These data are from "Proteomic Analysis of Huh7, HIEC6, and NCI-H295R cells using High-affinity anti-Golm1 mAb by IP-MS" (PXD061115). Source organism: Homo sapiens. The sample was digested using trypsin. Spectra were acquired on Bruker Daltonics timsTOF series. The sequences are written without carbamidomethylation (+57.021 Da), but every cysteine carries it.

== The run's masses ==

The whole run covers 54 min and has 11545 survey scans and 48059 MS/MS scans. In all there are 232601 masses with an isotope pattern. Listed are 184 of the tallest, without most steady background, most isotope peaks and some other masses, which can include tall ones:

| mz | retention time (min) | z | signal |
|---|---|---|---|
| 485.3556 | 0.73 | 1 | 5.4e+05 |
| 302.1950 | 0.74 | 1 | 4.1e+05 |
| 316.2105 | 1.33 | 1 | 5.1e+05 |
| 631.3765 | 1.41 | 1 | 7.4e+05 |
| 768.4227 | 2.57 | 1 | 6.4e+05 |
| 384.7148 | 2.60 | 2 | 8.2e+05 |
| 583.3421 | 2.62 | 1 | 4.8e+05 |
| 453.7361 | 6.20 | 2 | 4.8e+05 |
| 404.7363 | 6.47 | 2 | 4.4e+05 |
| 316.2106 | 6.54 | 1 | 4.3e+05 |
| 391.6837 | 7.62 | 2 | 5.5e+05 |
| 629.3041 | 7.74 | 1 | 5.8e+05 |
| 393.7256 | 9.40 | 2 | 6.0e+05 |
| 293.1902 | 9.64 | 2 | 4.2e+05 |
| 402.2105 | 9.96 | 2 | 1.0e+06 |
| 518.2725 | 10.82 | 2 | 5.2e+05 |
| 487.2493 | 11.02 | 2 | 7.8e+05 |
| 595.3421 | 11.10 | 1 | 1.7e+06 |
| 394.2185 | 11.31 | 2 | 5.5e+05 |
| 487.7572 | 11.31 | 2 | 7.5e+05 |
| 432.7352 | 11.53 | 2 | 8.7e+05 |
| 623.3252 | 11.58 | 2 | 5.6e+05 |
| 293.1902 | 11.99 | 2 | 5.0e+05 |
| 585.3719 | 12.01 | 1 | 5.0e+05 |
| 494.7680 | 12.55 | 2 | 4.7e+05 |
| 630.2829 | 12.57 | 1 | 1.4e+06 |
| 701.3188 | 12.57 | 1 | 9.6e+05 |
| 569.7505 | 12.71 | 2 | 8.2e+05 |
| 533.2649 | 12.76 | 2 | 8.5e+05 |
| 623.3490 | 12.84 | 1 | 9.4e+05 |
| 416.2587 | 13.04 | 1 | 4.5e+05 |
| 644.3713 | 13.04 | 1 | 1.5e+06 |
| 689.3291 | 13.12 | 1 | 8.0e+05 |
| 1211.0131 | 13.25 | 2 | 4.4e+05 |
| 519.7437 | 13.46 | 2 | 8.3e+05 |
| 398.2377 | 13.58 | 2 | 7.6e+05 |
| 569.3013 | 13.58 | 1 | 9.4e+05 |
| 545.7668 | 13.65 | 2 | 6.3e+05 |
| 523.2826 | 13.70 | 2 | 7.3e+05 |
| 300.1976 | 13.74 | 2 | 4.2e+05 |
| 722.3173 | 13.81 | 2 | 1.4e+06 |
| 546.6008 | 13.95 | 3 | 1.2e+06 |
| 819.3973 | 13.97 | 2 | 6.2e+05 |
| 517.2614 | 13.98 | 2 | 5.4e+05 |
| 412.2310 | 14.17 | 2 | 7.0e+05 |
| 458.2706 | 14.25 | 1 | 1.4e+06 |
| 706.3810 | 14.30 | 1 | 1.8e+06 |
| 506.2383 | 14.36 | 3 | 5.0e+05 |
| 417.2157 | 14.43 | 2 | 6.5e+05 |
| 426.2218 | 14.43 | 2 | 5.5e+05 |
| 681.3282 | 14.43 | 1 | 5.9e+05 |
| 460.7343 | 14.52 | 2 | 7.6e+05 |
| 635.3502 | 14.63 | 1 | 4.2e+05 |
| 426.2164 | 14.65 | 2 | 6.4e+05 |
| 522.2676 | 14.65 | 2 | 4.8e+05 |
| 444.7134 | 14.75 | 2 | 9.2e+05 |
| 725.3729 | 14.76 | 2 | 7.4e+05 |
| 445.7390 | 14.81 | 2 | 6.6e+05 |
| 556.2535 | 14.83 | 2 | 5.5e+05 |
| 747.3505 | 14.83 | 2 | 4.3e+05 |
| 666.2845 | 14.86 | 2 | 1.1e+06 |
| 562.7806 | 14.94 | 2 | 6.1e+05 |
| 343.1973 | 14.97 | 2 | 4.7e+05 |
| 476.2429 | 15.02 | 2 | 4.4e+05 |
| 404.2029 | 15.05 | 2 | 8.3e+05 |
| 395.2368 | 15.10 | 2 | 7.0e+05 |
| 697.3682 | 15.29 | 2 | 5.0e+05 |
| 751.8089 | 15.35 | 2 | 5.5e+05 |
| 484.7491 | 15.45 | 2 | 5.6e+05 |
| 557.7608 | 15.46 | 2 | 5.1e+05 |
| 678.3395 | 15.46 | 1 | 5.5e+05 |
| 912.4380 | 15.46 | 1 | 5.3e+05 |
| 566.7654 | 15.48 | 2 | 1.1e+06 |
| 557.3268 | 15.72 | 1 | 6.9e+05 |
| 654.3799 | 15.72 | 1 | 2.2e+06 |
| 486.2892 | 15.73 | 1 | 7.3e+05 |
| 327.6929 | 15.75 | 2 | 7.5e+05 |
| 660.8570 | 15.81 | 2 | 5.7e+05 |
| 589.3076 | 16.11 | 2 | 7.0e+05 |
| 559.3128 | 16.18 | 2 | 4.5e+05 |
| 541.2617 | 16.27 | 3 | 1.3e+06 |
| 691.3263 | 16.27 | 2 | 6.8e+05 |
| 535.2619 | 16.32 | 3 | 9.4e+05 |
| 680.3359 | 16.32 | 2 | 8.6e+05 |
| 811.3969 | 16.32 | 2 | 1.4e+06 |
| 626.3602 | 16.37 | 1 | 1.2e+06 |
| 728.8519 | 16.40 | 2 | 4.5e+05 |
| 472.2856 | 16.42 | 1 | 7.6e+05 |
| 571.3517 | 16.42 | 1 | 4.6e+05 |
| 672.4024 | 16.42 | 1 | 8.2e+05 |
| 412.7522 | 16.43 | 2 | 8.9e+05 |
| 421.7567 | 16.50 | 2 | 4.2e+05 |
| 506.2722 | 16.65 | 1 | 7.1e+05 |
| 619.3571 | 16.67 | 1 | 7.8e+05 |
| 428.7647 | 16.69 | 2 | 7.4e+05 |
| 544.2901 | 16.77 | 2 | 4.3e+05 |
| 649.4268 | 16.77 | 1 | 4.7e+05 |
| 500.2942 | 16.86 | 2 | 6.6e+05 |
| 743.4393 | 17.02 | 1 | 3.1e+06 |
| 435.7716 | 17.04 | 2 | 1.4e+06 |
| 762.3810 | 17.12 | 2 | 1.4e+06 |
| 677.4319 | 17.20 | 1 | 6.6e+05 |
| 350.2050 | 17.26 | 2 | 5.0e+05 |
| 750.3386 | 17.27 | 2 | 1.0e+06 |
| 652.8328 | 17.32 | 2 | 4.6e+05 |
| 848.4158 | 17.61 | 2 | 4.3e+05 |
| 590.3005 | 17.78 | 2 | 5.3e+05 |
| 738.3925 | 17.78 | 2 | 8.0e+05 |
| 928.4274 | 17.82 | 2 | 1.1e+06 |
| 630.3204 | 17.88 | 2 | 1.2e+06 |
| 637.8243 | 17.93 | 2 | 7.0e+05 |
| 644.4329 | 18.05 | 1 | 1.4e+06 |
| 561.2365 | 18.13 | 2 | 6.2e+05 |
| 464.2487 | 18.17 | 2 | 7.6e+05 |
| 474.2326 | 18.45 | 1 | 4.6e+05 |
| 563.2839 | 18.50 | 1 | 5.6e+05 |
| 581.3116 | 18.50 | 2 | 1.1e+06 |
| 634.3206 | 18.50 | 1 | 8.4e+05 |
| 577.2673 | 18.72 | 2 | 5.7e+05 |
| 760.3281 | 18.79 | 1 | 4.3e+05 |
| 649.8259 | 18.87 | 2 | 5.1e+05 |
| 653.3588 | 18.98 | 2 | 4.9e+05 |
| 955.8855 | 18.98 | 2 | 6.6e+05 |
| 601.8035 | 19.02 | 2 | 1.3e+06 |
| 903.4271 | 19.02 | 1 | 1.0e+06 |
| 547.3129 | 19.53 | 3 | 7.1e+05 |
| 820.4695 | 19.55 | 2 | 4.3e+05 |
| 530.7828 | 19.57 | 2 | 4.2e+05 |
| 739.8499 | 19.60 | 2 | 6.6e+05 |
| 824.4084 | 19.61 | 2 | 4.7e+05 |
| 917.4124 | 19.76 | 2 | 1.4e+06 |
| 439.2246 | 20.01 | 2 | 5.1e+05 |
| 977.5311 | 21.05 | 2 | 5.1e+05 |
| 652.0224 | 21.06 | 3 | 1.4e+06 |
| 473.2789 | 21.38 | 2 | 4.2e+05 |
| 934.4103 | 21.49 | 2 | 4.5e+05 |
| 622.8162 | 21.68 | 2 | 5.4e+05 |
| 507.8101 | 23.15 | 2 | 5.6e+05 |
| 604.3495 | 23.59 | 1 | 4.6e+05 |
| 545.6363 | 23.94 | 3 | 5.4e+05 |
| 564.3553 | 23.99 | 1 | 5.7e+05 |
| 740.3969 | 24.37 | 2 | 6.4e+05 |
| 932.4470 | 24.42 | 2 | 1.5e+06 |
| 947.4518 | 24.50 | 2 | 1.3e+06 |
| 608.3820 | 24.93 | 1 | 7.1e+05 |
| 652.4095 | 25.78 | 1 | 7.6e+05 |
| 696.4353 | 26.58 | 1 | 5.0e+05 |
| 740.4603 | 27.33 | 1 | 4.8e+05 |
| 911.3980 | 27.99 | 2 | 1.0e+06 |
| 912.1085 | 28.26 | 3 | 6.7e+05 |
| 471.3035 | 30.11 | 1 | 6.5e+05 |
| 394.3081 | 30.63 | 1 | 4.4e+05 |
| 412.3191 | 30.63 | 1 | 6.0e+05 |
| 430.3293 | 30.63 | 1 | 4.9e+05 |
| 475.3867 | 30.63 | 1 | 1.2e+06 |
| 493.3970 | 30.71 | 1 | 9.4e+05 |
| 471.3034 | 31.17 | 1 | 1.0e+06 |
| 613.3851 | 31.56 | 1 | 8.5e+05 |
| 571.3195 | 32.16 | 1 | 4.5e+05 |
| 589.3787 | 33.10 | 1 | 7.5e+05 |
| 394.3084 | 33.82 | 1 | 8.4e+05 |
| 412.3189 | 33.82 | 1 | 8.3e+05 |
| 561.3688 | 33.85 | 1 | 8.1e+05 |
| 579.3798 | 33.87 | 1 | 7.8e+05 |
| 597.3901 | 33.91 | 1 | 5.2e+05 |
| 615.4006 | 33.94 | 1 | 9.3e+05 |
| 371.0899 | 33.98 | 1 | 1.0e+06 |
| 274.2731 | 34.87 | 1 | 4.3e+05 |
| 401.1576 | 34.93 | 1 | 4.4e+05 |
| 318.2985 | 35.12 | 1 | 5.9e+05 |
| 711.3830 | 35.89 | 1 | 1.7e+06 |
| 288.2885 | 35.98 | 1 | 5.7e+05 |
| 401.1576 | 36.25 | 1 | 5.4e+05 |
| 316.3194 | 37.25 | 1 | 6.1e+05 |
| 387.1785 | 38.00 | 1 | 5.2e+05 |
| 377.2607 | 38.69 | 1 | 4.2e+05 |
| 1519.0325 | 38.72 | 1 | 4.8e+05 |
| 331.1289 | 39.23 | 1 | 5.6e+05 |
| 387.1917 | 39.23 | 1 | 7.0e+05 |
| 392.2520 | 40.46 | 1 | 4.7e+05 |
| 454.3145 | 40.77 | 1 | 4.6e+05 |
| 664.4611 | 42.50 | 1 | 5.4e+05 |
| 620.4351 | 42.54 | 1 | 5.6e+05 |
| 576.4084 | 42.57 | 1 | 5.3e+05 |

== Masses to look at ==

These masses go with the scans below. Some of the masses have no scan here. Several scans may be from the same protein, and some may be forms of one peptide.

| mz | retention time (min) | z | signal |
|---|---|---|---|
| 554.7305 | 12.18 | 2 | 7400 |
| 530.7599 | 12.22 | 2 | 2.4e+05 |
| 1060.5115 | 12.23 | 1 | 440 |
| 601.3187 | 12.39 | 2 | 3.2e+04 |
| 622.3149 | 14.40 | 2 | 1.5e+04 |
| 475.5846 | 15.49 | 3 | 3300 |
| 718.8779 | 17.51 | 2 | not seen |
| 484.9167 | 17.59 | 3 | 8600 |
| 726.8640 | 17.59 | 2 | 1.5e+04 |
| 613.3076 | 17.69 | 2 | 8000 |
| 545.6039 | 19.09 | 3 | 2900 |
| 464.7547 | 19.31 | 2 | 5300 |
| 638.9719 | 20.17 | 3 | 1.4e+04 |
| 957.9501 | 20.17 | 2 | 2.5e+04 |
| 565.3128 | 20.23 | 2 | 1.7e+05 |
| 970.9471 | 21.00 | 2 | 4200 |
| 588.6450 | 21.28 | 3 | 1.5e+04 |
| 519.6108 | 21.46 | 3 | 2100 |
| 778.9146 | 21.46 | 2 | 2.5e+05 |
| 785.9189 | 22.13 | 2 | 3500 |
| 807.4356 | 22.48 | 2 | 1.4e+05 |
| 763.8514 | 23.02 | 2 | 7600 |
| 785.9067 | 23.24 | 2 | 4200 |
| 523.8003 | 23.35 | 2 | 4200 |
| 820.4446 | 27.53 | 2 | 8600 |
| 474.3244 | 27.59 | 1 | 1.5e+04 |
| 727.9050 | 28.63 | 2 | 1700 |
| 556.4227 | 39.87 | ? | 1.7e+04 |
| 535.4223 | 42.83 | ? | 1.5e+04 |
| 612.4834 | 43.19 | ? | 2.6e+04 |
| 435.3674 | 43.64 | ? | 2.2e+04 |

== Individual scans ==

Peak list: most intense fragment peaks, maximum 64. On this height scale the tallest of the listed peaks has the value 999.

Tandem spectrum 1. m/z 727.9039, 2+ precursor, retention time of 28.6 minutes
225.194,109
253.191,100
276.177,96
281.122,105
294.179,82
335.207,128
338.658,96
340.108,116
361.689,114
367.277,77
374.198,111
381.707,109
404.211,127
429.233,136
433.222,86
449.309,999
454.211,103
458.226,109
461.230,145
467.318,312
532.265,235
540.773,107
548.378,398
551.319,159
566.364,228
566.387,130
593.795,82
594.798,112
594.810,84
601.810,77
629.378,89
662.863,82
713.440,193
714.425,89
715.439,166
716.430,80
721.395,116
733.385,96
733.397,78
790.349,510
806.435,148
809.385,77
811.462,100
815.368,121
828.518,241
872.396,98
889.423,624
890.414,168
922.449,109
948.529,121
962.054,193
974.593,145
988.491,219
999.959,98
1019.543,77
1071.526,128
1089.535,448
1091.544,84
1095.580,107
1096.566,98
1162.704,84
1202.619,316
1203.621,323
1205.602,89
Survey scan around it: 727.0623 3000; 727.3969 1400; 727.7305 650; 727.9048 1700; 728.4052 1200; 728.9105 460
Matches:
- [+26.0157]-IIITVVEEQEQK: 0.90
Protein: Plectin (PLEC, Q15149)
Peak labels:
  225.19 a2
  253.19 b2
  404.21 y3
  429.23 internal-TVVE
  449.31 b4-H2O
  467.32 b4
  532.27 y4
  548.38 b5-H2O
  566.39 b5
  601.81 y10 2+
  790.35 y6
  872.40 y7-NH3
  889.42 y7
  988.49 y8
  1071.53 y9-H2O
  1089.54 y9
  1202.62 y10
  1203.62 y10 isotope

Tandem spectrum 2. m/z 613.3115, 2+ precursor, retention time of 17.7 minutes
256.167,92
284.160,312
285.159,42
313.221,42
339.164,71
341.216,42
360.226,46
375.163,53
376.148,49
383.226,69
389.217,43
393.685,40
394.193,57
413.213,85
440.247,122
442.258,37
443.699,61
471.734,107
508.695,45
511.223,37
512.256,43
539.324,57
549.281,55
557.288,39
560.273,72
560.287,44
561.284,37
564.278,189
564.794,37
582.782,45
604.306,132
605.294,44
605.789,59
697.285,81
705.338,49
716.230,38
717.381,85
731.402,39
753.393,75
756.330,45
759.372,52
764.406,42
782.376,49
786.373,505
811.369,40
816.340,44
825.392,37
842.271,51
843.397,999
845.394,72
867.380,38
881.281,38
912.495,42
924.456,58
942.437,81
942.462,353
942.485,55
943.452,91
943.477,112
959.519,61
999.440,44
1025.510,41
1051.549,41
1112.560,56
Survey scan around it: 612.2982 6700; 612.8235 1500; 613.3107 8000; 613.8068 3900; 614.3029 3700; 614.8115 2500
Matches:
- [+42.0106]-AGLVGPEFHEK: 0.75
Protein: Plectin (PLEC, Q15149), if the peptide is right
Peak labels:
  256.17 a3
  284.16 b3
  383.23 b4
  393.69 y6 2+
  413.21 y3
  440.25 b5
  471.73 y8 2+
  560.29 y4
  604.31 p-H2O 2+
  786.37 y6
  825.39 y7-H2O
  843.40 y7
  924.46 y8-H2O
  942.46 y8
  1112.56 y10

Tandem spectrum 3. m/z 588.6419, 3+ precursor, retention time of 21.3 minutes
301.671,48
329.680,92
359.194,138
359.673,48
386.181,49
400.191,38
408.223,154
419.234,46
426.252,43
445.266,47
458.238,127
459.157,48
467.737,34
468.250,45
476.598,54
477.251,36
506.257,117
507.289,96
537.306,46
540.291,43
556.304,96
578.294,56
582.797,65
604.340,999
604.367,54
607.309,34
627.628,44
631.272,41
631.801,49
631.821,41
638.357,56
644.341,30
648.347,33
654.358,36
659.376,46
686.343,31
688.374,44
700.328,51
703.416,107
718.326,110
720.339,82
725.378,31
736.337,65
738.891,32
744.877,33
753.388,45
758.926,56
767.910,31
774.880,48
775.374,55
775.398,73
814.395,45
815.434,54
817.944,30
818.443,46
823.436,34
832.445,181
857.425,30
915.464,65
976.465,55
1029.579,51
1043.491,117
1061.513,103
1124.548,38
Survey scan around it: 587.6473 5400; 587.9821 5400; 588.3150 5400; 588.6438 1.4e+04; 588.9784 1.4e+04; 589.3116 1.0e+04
Matches:
- ETFEKTPVEVPVGGFK: 0.90
Protein: Plectin (PLEC, Q15149)
Peak labels:
  359.67 b6-H2O 2+
  408.22 y4
  458.24 internal-PVGGF
  506.26 internal-TFEK
  507.29 y5
  556.30 y11-H2O 2+
  604.34 y6
  703.42 y7
  718.33 b6-H2O
  736.34 b6
  815.43 y8-NH3
  817.94 y15 2+
  818.44 y15 2+ isotope
  832.45 y8
  915.46 b8-NH3
  1043.49 b9-H2O
  1061.51 b9

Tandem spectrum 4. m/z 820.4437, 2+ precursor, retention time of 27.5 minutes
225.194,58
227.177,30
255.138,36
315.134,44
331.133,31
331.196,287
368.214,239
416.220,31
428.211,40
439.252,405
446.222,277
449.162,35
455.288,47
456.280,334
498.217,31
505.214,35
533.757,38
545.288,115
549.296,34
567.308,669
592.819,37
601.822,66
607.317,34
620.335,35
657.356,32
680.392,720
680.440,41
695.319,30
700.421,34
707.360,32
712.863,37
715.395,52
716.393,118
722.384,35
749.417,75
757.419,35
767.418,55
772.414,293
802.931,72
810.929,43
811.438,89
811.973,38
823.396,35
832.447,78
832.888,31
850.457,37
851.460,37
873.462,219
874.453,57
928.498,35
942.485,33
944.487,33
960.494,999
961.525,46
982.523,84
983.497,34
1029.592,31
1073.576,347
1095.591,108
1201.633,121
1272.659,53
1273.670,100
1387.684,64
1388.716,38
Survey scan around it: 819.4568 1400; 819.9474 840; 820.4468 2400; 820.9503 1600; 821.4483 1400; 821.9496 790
Matches:
- [+26.0157]-LLDAQLSTGGIVDPSK: 0.90
Protein: Plectin (PLEC, Q15149)
Peak labels:
  225.19 a2
  331.20 y3
  368.21 b3
  428.21 y4-H2O
  439.25 b4
  446.22 y4
  545.29 y5
  549.30 b5-H2O
  567.31 b5
  680.39 b6
  715.40 y7
  749.42 b7-H2O
  767.42 b7
  772.41 y8
  811.44 p-H2O 2+
  850.46 b8-H2O
  851.46 b8-H2O isotope
  873.46 y9
  942.49 y10-H2O
  960.49 y10
  982.52 b10
  1073.58 y11
  1095.59 b11
  1201.63 y12
  1272.66 y13
  1387.68 y14
  1388.72 b14-H2O

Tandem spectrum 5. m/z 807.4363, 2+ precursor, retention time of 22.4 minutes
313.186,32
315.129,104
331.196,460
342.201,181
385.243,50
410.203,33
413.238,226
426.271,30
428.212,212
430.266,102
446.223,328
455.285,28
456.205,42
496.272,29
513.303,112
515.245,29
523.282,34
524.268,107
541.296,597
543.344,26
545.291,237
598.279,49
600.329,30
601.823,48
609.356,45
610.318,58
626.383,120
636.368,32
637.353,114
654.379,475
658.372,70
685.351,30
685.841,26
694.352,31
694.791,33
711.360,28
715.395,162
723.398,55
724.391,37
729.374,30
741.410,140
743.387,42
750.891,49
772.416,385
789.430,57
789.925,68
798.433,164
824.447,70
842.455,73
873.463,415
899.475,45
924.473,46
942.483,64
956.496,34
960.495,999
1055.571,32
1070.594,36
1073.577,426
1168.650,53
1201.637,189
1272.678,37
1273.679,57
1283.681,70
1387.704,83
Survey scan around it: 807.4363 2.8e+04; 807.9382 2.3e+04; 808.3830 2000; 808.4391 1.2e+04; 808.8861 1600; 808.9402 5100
Compared with scan 4, the neutral mass is about 26.01 Da lighter. The peaks in common include that scan's y7, y8, y9, y10, y11, y12, y13 and y14. Moved by the same mass: that scan's b3 to 342.20, b4 to 413.24, b5 to 541.30, b6 to 654.38, b7 to 741.41.
Matches:
- LLDAQLSTGGIVDPSK: 0.99
Protein: Plectin (PLEC, Q15149)
Peak labels:
  313.19 y3-H2O
  315.13 internal-DAQ
  331.20 y3
  342.20 b3
  385.24 a4
  413.24 b4
  428.21 y4-H2O
  446.22 y4
  513.30 a5
  523.28 b5-H2O
  524.27 b5-NH3
  541.30 b5
  545.29 y5
  626.38 a6
  636.37 b6-H2O
  637.35 b6-NH3
  654.38 b6
  658.37 y6
  685.35 y14-H2O 2+
  685.84 y14-NH3 2+
  694.35 y14 2+
  715.40 y7
  723.40 b7-H2O
  741.41 b7
  750.89 y15 2+
  772.42 y8
  798.43 p-H2O 2+
  824.45 b8-H2O
  842.46 b8
  873.46 y9
  899.48 b9
  942.48 y10-H2O
  956.50 b10
  960.50 y10
  1055.57 y11-H2O
  1073.58 y11
  1168.65 b12
  1201.64 y12
  1272.68 y13
  1273.68 y13 isotope
  1283.68 b13
  1387.70 y14

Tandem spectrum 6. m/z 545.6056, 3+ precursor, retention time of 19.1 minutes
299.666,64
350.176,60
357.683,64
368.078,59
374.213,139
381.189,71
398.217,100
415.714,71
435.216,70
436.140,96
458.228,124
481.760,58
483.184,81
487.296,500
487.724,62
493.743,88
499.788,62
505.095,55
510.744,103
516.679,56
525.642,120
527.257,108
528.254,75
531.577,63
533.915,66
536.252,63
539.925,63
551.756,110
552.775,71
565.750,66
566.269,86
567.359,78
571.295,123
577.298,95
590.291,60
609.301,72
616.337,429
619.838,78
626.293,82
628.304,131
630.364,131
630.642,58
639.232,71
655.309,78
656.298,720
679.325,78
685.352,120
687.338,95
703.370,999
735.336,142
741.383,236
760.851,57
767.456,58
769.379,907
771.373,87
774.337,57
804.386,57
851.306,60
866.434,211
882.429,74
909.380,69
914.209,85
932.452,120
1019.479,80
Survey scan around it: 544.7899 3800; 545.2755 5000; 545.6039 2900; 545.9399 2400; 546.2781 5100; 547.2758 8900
Matches:
- [+42.0106]-ARQEELYSELQAR: 0.70
Protein: Plectin (PLEC, Q15149), if the peptide is right
Peak labels:
  299.67 y5-H2O 2+
  374.21 y3
  381.19 b3-NH3
  398.22 b3
  487.30 y4
  527.26 b4
  539.93 p-NH3 3+
  565.75 b9-H2O 2+
  616.34 y5
  628.30 a5
  656.30 b5
  685.35 y6-H2O
  703.37 y6
  741.38 a6
  769.38 b6
  866.43 y7
  932.45 b7
  1019.48 b8

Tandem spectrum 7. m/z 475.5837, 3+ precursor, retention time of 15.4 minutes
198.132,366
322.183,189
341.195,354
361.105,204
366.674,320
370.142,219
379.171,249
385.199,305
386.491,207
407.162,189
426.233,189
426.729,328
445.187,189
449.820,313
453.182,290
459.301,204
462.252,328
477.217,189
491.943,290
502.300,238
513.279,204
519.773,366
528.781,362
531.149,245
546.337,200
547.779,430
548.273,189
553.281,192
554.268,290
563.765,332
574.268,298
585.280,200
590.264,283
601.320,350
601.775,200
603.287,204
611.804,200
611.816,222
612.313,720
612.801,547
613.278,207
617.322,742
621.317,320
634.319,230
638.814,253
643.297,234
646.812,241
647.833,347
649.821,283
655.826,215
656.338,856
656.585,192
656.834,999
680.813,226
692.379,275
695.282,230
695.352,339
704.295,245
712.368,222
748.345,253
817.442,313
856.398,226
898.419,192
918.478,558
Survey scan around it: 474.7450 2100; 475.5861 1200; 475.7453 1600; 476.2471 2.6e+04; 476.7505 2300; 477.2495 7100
Matches:
- LAQGHTTVDE[+14.0157]LAR: 0.35
Protein: Plectin (PLEC, Q15149), if the peptide is right
Peak labels:
  502.30 y4
  519.77 y9-NH3 2+
  547.78 y10-H2O 2+
  548.27 y10-NH3 2+
  611.82 y11-H2O 2+
  612.31 y11-NH3 2+
  617.32 y5
  647.83 y12-NH3 2+
  656.34 y12 2+
  656.83 y12 2+ isotope
  817.44 y7
  918.48 y8

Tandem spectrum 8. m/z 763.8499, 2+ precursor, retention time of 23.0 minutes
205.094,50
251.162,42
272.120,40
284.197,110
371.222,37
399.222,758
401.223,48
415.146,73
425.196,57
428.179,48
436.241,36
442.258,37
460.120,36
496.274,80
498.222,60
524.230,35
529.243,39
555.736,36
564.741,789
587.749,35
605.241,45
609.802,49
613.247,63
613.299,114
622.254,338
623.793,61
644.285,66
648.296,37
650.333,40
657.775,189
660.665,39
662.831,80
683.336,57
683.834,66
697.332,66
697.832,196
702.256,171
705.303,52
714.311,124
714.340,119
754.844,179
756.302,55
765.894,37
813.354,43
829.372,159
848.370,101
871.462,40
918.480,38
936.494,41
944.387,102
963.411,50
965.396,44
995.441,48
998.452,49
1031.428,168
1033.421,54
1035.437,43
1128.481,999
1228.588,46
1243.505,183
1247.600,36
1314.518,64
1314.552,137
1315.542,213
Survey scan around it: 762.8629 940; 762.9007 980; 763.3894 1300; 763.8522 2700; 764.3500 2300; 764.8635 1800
Matches:
- VLADPSDDTKGFFD: 0.99
Protein: Plectin (PLEC, Q15149) (or a close relative)
Peak labels:
  205.09 internal-GF
  284.20 b3
  399.22 b4
  415.15 internal-DPSD
  428.18 y3
  496.27 b5
  555.74 y10-H2O 2+
  564.74 y10 2+
  613.25 y11-H2O 2+
  613.30 y5
  622.25 y11 2+
  623.79 b12 2+
  644.29 internal-PSDDTK
  657.78 y12 2+
  697.33 b13 2+
  705.30 y13-H2O 2+
  714.31 y13 2+
  714.34 y6
  754.84 p-H2O 2+
  813.35 b8
  829.37 y7
  944.39 y8
  1031.43 y9
  1128.48 y10
  1228.59 b12-H2O
  1243.51 y11
  1314.55 y12

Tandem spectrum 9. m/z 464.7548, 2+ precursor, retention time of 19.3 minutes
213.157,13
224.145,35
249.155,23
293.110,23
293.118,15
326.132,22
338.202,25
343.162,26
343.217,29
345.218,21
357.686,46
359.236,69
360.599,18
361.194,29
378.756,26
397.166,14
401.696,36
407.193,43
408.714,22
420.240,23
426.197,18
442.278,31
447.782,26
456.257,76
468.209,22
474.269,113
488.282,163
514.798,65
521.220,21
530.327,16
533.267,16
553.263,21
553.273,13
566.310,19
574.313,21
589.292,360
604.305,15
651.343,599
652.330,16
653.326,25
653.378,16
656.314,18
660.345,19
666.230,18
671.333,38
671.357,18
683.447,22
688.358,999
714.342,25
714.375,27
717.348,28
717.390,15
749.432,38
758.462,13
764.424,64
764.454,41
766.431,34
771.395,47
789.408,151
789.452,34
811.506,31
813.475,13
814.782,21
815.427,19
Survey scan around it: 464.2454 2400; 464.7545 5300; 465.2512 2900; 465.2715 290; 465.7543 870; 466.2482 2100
Matches:
- [+26.0157]-LTVDEAVR: 0.85
Protein: Plectin (PLEC, Q15149)
Peak labels:
  213.16 a2
  345.22 y3
  456.26 y4-H2O
  474.27 y4
  589.29 y5
  671.33 y6-NH3
  688.36 y6
  771.40 y7-H2O
  789.41 y7

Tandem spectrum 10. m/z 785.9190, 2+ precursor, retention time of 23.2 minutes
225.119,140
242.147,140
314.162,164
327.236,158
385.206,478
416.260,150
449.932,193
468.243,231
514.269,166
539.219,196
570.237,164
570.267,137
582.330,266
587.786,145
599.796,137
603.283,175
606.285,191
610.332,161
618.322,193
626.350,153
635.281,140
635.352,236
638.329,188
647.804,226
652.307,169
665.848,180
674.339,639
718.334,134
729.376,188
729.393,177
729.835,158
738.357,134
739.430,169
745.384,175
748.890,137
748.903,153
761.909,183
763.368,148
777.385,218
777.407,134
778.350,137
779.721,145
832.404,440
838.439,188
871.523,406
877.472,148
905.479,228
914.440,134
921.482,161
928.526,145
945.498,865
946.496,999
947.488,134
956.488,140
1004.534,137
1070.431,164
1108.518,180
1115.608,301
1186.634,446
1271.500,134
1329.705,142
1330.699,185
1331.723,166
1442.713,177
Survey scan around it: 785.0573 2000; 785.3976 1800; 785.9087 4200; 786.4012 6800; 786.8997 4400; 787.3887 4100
Matches:
- LQE[+14.0157]AGILSAEELQR: 0.90
Protein: Plectin (PLEC, Q15149)
Peak labels:
  225.12 b2-NH3
  242.15 b2
  385.21 b3
  416.26 y3
  626.35 b6
  674.34 y5
  729.38 y13 2+
  739.43 b7
  745.38 y6
  777.41 p-NH3 2+
  832.40 y7
  945.50 y8
  946.50 y8 isotope
  1115.61 y10
  1186.63 y11
  1329.71 y12
  1330.70 y12 isotope

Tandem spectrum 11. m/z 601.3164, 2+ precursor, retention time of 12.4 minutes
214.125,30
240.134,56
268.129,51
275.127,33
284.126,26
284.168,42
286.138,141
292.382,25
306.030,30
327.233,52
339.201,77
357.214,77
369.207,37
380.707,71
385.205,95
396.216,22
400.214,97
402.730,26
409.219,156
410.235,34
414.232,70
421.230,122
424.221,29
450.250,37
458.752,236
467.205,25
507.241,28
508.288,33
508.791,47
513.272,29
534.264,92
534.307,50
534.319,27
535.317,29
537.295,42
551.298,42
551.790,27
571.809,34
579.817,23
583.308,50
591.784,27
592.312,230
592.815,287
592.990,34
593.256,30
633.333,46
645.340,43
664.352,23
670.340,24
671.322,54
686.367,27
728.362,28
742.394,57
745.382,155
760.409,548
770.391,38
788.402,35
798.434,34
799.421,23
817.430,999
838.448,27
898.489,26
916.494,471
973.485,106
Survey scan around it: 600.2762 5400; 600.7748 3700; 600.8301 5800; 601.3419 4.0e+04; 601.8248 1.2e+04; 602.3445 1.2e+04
Matches:
- EGVVGPELHHK: 0.99
Protein: Plectin (PLEC, Q15149)
Peak labels:
  268.13 b3-H2O
  275.13 internal-HH
  284.13 internal-GPE
  284.17 y2
  286.14 b3
  357.21 a4
  380.71 y6 2+
  385.21 b4
  400.21 y7-H2O 2+
  409.22 y7 2+
  421.23 y3
  424.22 b5-H2O
  458.75 y8 2+
  508.29 y9 2+
  534.32 y4
  592.31 p-H2O 2+
  592.82 p-H2O 2+ isotope
  645.34 y5-H2O
  742.39 y6-H2O
  760.41 y6
  799.42 y7-H2O
  817.43 y7
  898.49 y8-H2O
  916.49 y8

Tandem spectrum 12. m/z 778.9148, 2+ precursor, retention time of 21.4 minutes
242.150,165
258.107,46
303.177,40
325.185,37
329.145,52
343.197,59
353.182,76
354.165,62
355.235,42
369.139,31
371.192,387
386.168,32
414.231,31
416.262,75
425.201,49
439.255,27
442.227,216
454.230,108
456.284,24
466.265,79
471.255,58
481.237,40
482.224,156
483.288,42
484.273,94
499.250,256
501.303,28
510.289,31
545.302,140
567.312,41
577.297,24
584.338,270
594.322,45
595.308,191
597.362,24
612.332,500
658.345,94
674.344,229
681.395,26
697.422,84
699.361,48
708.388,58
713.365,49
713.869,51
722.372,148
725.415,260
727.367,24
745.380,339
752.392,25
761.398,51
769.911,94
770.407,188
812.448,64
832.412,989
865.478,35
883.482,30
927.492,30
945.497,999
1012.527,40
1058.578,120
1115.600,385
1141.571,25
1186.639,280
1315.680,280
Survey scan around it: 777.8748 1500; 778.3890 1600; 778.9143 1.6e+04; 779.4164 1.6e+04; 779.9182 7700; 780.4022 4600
Compared with scan 10, the neutral mass is about 14.01 Da lighter. The peaks in common include scan 10's b2, y3, y5, y6, y7, y8, y10 and y11. Shifted by that mass, divided by the ion's charge: that scan's b3 to 371.19, b6 to 612.33, b7 to 725.42, y12 to 1315.68, y13 2+ to 722.37.
Matches:
- LQEAGILSAEELQR: 0.99
Protein: Plectin (PLEC, Q15149)
Peak labels:
  242.15 b2
  258.11 internal-QE
  303.18 y2
  329.15 internal-QEA
  343.20 a3
  353.18 b3-H2O
  354.17 b3-NH3
  355.24 internal-AGIL
  371.19 b3
  386.17 internal-QEAG
  414.23 a4
  416.26 y3
  425.20 b4-NH3
  442.23 b4
  471.26 a5
  481.24 b5-H2O
  482.22 b5-NH3
  499.25 b5
  545.30 y4
  584.34 a6
  594.32 b6-H2O
  595.31 b6-NH3
  612.33 b6
  658.35 y12 2+
  674.34 y5
  697.42 a7
  708.39 b7-NH3
  713.37 y13-H2O 2+
  713.87 y13-H2O 2+ isotope
  722.37 y13 2+
  725.42 b7
  727.37 y6-H2O
  745.38 y6
  769.91 p-H2O 2+
  770.41 p-NH3 2+
  812.45 b8
  832.41 y7
  865.48 b9-H2O
  883.48 b9
  927.49 y8-H2O
  945.50 y8
  1012.53 b10
  1058.58 y9
  1115.60 y10
  1141.57 b11
  1186.64 y11
  1315.68 y12

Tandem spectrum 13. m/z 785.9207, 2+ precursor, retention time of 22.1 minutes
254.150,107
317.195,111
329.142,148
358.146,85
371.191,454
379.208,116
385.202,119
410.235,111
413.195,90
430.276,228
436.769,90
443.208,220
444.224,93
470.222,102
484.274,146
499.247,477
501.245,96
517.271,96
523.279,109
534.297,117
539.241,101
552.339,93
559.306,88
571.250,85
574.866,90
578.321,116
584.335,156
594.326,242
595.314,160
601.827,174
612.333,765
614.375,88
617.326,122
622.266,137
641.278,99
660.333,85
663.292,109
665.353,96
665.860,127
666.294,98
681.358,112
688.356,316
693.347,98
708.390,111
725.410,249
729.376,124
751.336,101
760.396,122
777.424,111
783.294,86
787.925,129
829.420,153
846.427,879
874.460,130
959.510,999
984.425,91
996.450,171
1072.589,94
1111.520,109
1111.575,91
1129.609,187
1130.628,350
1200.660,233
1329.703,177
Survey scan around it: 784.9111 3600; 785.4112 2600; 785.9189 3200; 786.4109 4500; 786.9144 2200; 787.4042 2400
Against scan 12, this peptide measures about 14.01 Da heavier. The peaks in common include scan 12's b3, b5, b6 and b7. Moved by the same mass: that scan's y2 to 317.20, y3 to 430.28, y4 to 559.31, y5 to 688.36, y7 to 846.43.
Matches:
- LQEAGILSAEELQR[+14.0157]: 0.70
- LQEAGILSAEE[+14.0157]LQR: 0.15
Protein: Plectin (PLEC, Q15149)
Peak labels, assuming the first:
  317.20 y2
  329.14 internal-QEA
  371.19 b3
  430.28 y3
  443.21 internal-AEEL
  499.25 b5
  559.31 y4
  584.34 a6
  594.33 b6-H2O
  595.31 b6-NH3
  612.33 b6
  665.35 y12 2+
  665.86 y12 2+ isotope
  688.36 y5
  708.39 b7-NH3
  725.41 b7
  729.38 y13 2+
  777.42 p-NH3 2+
  829.42 y7-NH3
  846.43 y7
  959.51 y8
  1072.59 y9
  1129.61 y10
  1200.66 y11
  1329.70 y12

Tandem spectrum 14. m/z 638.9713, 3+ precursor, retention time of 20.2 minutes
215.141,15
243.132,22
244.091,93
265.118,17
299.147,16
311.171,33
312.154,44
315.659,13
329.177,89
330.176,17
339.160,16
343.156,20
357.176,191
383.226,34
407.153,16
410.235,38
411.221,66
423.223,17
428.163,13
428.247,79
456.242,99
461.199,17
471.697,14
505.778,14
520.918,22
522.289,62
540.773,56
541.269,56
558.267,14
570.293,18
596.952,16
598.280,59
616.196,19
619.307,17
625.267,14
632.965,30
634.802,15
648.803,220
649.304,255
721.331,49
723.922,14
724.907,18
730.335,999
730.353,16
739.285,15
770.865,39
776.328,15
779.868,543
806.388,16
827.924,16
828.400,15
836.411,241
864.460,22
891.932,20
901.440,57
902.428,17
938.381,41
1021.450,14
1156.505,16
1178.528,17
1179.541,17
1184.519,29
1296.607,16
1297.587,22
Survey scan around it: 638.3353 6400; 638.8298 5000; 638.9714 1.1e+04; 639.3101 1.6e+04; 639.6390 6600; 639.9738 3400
Matches:
- GGELVYTDSEARDVFEK: 0.99
Protein: Plectin (PLEC, Q15149)
Peak labels:
  243.13 internal-EL
  244.09 b3
  265.12 internal-YT
  339.16 b4-H2O
  357.18 b4
  423.22 y3
  428.25 a5
  456.24 b5
  522.29 y4
  540.77 y9 2+
  541.27 y9 2+ isotope
  598.28 y10 2+
  619.31 b6
  632.97 p-H2O 3+
  648.80 y11 2+
  649.30 y11 2+ isotope
  721.33 y12-H2O 2+
  730.34 y12 2+
  770.87 y13-H2O 2+
  779.87 y13 2+
  836.41 y14 2+
  864.46 y7
  891.93 y15-H2O 2+
  1178.53 y10-NH3
  1179.54 y10-NH3 isotope
  1296.61 y11

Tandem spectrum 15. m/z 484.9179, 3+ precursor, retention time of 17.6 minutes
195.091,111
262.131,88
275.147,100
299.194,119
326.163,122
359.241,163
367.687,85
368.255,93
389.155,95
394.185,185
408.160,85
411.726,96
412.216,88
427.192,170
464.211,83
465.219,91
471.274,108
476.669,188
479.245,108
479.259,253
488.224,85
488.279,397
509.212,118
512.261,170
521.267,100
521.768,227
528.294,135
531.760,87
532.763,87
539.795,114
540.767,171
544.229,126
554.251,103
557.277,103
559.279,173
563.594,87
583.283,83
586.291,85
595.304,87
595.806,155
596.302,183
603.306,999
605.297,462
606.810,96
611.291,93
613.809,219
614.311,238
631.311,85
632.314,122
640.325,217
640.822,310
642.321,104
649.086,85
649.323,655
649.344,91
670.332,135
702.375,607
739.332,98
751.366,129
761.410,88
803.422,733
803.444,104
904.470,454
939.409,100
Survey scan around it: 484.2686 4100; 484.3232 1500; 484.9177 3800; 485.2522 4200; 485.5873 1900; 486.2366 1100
Matches:
- [+42.0106]-LAQGHTTVDELAR: 0.85
Protein: Plectin (PLEC, Q15149)
Peak labels:
  359.24 y3
  412.22 b4
  479.25 p-NH3 3+
  488.28 y4
  512.26 y9-H2O 2+
  521.27 y9 2+
  540.77 y10-H2O 2+
  603.31 y5
  605.30 y11-NH3 2+
  613.81 y11 2+
  614.31 y11 2+ isotope
  631.31 b12-NH3 2+
  632.31 b6-H2O
  640.33 y12-H2O 2+
  640.82 y12-H2O 2+ isotope
  649.32 y12 2+
  702.38 y6
  751.37 b7
  803.42 y7
  904.47 y8

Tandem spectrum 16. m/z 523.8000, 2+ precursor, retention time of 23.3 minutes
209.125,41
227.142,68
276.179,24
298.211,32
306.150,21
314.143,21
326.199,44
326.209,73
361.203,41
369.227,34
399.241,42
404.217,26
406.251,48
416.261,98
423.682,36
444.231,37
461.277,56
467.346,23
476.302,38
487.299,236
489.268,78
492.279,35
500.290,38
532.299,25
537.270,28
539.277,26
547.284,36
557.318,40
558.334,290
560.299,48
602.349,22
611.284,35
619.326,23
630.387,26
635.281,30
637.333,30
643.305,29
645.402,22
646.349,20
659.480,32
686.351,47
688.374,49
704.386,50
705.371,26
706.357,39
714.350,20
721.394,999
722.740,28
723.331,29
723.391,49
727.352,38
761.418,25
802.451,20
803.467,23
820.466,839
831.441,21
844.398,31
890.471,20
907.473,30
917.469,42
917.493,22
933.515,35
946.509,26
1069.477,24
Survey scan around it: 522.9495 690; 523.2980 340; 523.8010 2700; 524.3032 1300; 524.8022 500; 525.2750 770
Matches:
- [+26.0157]-LSVYAALQR: 0.85
Protein: Plectin (PLEC, Q15149)
Peak labels:
  209.13 b2-H2O
  227.14 b2
  298.21 a3
  326.21 b3
  361.20 y6 2+
  399.24 y3-NH3
  416.26 y3
  461.28 a4
  487.30 y4
  489.27 b4
  558.33 y5
  560.30 b5
  721.39 y6
  820.47 y7
  890.47 y8-NH3

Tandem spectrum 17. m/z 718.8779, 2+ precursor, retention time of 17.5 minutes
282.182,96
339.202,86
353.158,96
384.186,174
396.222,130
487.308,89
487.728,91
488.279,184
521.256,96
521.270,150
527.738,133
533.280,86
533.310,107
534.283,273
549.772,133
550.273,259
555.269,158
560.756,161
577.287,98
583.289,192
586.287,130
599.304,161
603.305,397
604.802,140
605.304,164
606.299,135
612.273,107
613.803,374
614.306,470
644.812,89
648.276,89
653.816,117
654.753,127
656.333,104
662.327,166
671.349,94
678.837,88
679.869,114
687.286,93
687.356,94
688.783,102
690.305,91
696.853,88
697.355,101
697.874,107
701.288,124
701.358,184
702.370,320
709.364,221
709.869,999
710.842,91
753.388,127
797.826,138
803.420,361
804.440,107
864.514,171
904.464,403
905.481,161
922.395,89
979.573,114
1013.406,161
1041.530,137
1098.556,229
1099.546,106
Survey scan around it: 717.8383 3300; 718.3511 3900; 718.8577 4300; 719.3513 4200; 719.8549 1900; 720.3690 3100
Against scan 15, the neutral mass is about 15.99 Da lighter. Shared peaks include scan 15's y4, y5, y6, y7, y8, y9 2+ and y11 2+. Moved by the same mass: that scan's b4 to 396.22.
Matches:
- [+26.0157]-LAQGHTTVDELAR: 0.75
Protein: Plectin (PLEC, Q15149), if the peptide is right
Peak labels:
  339.20 b3
  396.22 b4
  488.28 y4
  521.27 y9 2+
  533.28 b5
  549.77 y10 2+
  586.29 y5-NH3
  603.31 y5
  604.80 y11-H2O 2+
  605.30 y11-NH3 2+
  613.80 y11 2+
  614.31 y11 2+ isotope
  702.37 y6
  709.87 p-H2O 2+
  803.42 y7
  904.46 y8
  1041.53 y9
  1098.56 y10

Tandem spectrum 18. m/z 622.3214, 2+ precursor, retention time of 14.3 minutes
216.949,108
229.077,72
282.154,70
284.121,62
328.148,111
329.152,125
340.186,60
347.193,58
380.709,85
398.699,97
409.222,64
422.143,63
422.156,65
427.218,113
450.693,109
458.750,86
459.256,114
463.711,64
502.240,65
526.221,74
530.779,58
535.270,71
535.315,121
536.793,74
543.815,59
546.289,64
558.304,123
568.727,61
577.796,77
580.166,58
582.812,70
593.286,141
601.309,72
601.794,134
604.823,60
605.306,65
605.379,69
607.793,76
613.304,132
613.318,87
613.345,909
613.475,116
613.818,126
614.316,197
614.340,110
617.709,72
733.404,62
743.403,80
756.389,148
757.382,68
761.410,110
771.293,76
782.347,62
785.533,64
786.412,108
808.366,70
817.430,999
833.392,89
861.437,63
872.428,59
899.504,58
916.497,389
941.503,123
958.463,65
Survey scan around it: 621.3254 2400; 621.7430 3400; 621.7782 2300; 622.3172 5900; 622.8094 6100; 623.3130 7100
Matches:
- [+42.0106]-EGVVGPELHHK: 0.30
Protein: Plectin (PLEC, Q15149), if the peptide is right
Peak labels:
  284.12 internal-GPE
  328.15 b3
  340.19 internal-PEL
  380.71 y6 2+
  409.22 y7 2+
  427.22 b4
  458.75 y8 2+
  536.79 y10 2+
  613.32 p-H2O 2+
  613.82 p-NH3 2+
  817.43 y7
  916.50 y8

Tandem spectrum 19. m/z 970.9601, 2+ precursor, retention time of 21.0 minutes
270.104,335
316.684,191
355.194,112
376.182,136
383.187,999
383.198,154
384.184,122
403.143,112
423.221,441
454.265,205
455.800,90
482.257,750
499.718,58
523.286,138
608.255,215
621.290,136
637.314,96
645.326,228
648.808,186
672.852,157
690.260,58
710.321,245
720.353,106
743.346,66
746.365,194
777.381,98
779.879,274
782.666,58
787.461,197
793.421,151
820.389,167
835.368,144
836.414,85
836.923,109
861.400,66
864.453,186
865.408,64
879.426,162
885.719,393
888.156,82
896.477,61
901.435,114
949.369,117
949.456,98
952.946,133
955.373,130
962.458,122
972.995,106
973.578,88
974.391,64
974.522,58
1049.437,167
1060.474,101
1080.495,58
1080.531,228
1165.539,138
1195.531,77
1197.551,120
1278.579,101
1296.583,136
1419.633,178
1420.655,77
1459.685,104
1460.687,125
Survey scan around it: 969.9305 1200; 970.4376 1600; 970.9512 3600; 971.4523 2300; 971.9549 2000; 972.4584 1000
Relative to scan 14, this peptide measures about 26.01 Da heavier. The peaks in common include that scan's y3, y7, y11, y11 2+, y13 2+ and y14 2+. Shifted by that mass: scan 14's b3 to 270.10, b4 to 383.20, b5 to 482.26, b6 to 645.33.
Matches:
- [+26.0157]-GGELVYTDSEARDVFEK: 0.90
Protein: Plectin (PLEC, Q15149)
Peak labels:
  270.10 b3
  383.20 b4
  403.14 internal-DSEA
  423.22 y3
  454.27 a5
  482.26 b5
  637.31 y5
  645.33 b6
  648.81 y11 2+
  710.32 b13 2+
  746.37 b7
  779.88 y13 2+
  793.42 y6
  836.41 y14 2+
  861.40 b8
  864.45 y7
  962.46 p-NH3 2+
  1080.53 y9
  1278.58 y11-H2O
  1296.58 y11
  1419.63 b13
  1459.69 y12
  1460.69 y12 isotope

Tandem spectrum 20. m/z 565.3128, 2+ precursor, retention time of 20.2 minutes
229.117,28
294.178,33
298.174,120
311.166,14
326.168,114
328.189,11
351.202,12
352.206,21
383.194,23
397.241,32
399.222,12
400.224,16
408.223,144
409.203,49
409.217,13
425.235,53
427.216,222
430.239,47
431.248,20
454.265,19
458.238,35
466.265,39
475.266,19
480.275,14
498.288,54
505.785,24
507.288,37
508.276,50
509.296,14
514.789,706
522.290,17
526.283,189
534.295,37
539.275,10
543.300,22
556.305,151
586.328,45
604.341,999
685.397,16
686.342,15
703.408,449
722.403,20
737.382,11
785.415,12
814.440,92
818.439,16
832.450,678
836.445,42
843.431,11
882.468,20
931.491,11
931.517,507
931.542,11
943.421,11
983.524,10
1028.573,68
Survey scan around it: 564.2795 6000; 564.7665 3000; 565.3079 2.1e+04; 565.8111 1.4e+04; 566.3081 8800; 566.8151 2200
Relative to scan 3, the neutral mass is about 634.29 Da lighter. Recurring here: scan 3's y4, y5, y6, y7 and y8. Shifted by that mass: that scan's b9 to 427.22 (b4 here).
Matches:
- TPVEVPVGGFK: 0.99
Protein: Plectin (PLEC, Q15149)
Peak labels:
  229.12 internal-VE
  294.18 y2
  298.17 b3
  326.17 internal-PVE
  351.20 y3
  352.21 y7 2+
  399.22 a4
  408.22 y4
  409.20 b4-H2O
  425.24 internal-PVEV
  427.22 b4
  458.24 internal-PVGGF
  466.27 y9 2+
  498.29 a5
  505.79 y10-H2O 2+
  507.29 y5
  508.28 b5-H2O
  514.79 y10 2+
  522.29 internal-PVEVP
  526.28 b5
  556.31 p-H2O 2+
  604.34 y6
  703.41 y7
  722.40 b7
  814.44 y8-H2O
  818.44 b9-H2O
  832.45 y8
  836.45 b9
  931.52 y9
  1028.57 y10

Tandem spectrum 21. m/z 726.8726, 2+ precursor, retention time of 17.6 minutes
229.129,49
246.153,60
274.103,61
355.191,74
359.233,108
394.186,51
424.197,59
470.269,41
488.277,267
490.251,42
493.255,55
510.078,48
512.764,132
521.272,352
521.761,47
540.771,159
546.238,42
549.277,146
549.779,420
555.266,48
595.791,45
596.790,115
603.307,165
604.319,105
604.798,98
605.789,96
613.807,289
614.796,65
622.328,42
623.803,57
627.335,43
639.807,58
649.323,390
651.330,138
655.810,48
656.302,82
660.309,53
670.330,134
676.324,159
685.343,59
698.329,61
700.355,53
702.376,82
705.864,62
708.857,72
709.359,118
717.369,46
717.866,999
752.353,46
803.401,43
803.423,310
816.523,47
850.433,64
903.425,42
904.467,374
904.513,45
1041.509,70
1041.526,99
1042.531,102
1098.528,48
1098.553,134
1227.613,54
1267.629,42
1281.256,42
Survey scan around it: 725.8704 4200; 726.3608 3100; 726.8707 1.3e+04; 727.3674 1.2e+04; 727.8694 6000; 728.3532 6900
The same neutral mass as scan 15, in a different charge state and at about the same time. The peaks in common include that scan's y4, y5, y6, y7, y8, y9 2+, y11 2+ and y12 2+.
Matches:
- [+42.0106]-LAQGHTTVDELAR: 0.90
Protein: Plectin (PLEC, Q15149)
Peak labels:
  229.13 y2-NH3
  246.15 y2
  355.19 b3
  470.27 y4-H2O
  488.28 y4
  512.76 y9-NH3 2+
  521.27 y9 2+
  540.77 y10-H2O 2+
  549.28 b5
  549.78 y10 2+
  595.79 b11-NH3 2+
  603.31 y5
  604.80 y11-H2O 2+
  613.81 y11 2+
  649.32 y12 2+
  685.34 y6-NH3
  702.38 y6
  717.87 p-H2O 2+
  803.42 y7
  850.43 b8
  904.47 y8
  1041.53 y9
  1042.53 y9 isotope
  1098.55 y10

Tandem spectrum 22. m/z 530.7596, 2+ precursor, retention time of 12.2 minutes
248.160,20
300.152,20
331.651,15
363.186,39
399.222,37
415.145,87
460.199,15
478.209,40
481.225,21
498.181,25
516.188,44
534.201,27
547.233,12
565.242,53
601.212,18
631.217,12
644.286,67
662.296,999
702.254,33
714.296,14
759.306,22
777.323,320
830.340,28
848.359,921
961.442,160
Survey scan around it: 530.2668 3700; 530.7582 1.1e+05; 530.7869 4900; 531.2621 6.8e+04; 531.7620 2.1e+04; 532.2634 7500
Compared with scan 8, the neutral mass is about 466.18 Da lighter. The peaks in common include that scan's b4. Moved by the same mass: scan 8's y6 to 248.16 (y2 here), y7 to 363.19 (y3 here), y8 to 478.21 (y4 here), y9 to 565.24 (y5 here), y10 to 662.30 (y6 here).
Matches:
- VLADPSDDTK: 0.99
Protein: Plectin (PLEC, Q15149) (or a close relative)
Peak labels:
  248.16 y2
  300.15 internal-LAD
  331.65 y6 2+
  363.19 y3
  399.22 b4
  415.15 internal-DPSD
  460.20 y4-H2O
  478.21 y4
  481.23 y9 2+
  516.19 internal-PSDDT
  547.23 y5-H2O
  565.24 y5
  644.29 y6-H2O
  662.30 y6
  759.31 y7-H2O
  777.32 y7
  830.34 y8-H2O
  848.36 y8
  961.44 y9

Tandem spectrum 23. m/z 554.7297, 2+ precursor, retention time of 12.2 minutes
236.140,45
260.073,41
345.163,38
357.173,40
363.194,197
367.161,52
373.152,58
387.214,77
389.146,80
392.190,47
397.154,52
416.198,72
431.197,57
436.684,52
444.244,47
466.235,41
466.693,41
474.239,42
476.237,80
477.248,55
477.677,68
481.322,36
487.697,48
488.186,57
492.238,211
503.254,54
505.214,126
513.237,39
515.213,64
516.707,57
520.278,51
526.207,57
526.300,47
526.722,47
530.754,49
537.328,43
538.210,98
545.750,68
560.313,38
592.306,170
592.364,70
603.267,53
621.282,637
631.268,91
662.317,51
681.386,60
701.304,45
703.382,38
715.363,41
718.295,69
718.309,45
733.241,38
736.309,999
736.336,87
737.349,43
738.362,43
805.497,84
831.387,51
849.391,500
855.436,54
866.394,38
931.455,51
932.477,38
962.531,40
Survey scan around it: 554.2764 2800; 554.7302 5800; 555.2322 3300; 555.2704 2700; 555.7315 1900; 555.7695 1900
Matches:
- [+42.0106]-GCLDEETSR: 0.85
Protein: Plectin (PLEC, Q15149)
Peak labels:
  363.19 y3
  373.15 b3
  389.15 internal-CLD
  416.20 y7-H2O 2+
  492.24 y4
  505.21 y8 2+
  603.27 y5-H2O
  621.28 y5
  718.30 y6-H2O
  736.31 y6
  831.39 y7-H2O
  849.39 y7

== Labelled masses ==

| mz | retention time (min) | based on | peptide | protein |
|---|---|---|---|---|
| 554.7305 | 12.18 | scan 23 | [+42.0106]-GCLDEETSR | PLEC |
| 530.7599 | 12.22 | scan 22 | VLADPSDDTK | PLEC (or a close relative) |
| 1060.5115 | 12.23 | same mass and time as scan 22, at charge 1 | VLADPSDDTK | PLEC (or a close relative) |
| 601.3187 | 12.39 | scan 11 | EGVVGPELHHK | PLEC |
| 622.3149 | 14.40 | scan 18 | [+42.0106]-EGVVGPELHHK (only a guess) | PLEC, if the peptide is right |
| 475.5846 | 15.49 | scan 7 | LAQGHTTVDE[+14.0157]LAR (only a guess) | PLEC, if the peptide is right |
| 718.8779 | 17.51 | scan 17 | [+26.0157]-LAQGHTTVDELAR (uncertain) | PLEC, if the peptide is right |
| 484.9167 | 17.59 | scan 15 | [+42.0106]-LAQGHTTVDELAR | PLEC |
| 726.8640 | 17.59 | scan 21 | [+42.0106]-LAQGHTTVDELAR | PLEC |
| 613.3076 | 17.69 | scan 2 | [+42.0106]-AGLVGPEFHEK (uncertain) | PLEC, if the peptide is right |
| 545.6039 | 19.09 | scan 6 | [+42.0106]-ARQEELYSELQAR (uncertain) | PLEC, if the peptide is right |
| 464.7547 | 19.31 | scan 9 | [+26.0157]-LTVDEAVR | PLEC |
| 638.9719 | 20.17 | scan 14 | GGELVYTDSEARDVFEK | PLEC |
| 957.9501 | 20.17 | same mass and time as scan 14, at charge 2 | GGELVYTDSEARDVFEK | PLEC |
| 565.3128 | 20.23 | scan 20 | TPVEVPVGGFK | PLEC |
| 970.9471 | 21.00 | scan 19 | [+26.0157]-GGELVYTDSEARDVFEK | PLEC |
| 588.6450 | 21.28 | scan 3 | ETFEKTPVEVPVGGFK | PLEC |
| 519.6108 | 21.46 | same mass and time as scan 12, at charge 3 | LQEAGILSAEELQR | PLEC |
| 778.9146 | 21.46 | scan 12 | LQEAGILSAEELQR | PLEC |
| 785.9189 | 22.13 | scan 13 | LQEAGILSAEELQR[+14.0157] (site uncertain) | PLEC |
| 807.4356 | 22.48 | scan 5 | LLDAQLSTGGIVDPSK | PLEC |
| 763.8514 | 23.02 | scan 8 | VLADPSDDTKGFFD | PLEC (or a close relative) |
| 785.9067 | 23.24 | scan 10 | LQE[+14.0157]AGILSAEELQR | PLEC |
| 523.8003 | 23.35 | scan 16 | [+26.0157]-LSVYAALQR | PLEC |
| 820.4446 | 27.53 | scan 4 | [+26.0157]-LLDAQLSTGGIVDPSK | PLEC |
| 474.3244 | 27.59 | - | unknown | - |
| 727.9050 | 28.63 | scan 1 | [+26.0157]-IIITVVEEQEQK | PLEC |
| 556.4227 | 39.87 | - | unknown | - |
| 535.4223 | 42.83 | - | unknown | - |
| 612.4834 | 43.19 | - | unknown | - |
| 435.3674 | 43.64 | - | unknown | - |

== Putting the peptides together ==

- Scans 1, 3, 4, 5, 8, 9, 10, 11, 12, 13, 14, 15, 16, 19, 20, 21, 22 and 23: 13 peptides of Plectin (PLEC, Q15149). These scans cover residues 2795-2821, 2847-2855, 2893-2903, 2979-2992, 3028-3044, 3095-3106, 3213-3220, 3270-3285, 3298-3306 and 3369-3384 of its 4684 residues. 2 of the peptides could also come from a close relative. Scans 2, 6, 7, 17 and 18 may belong here too.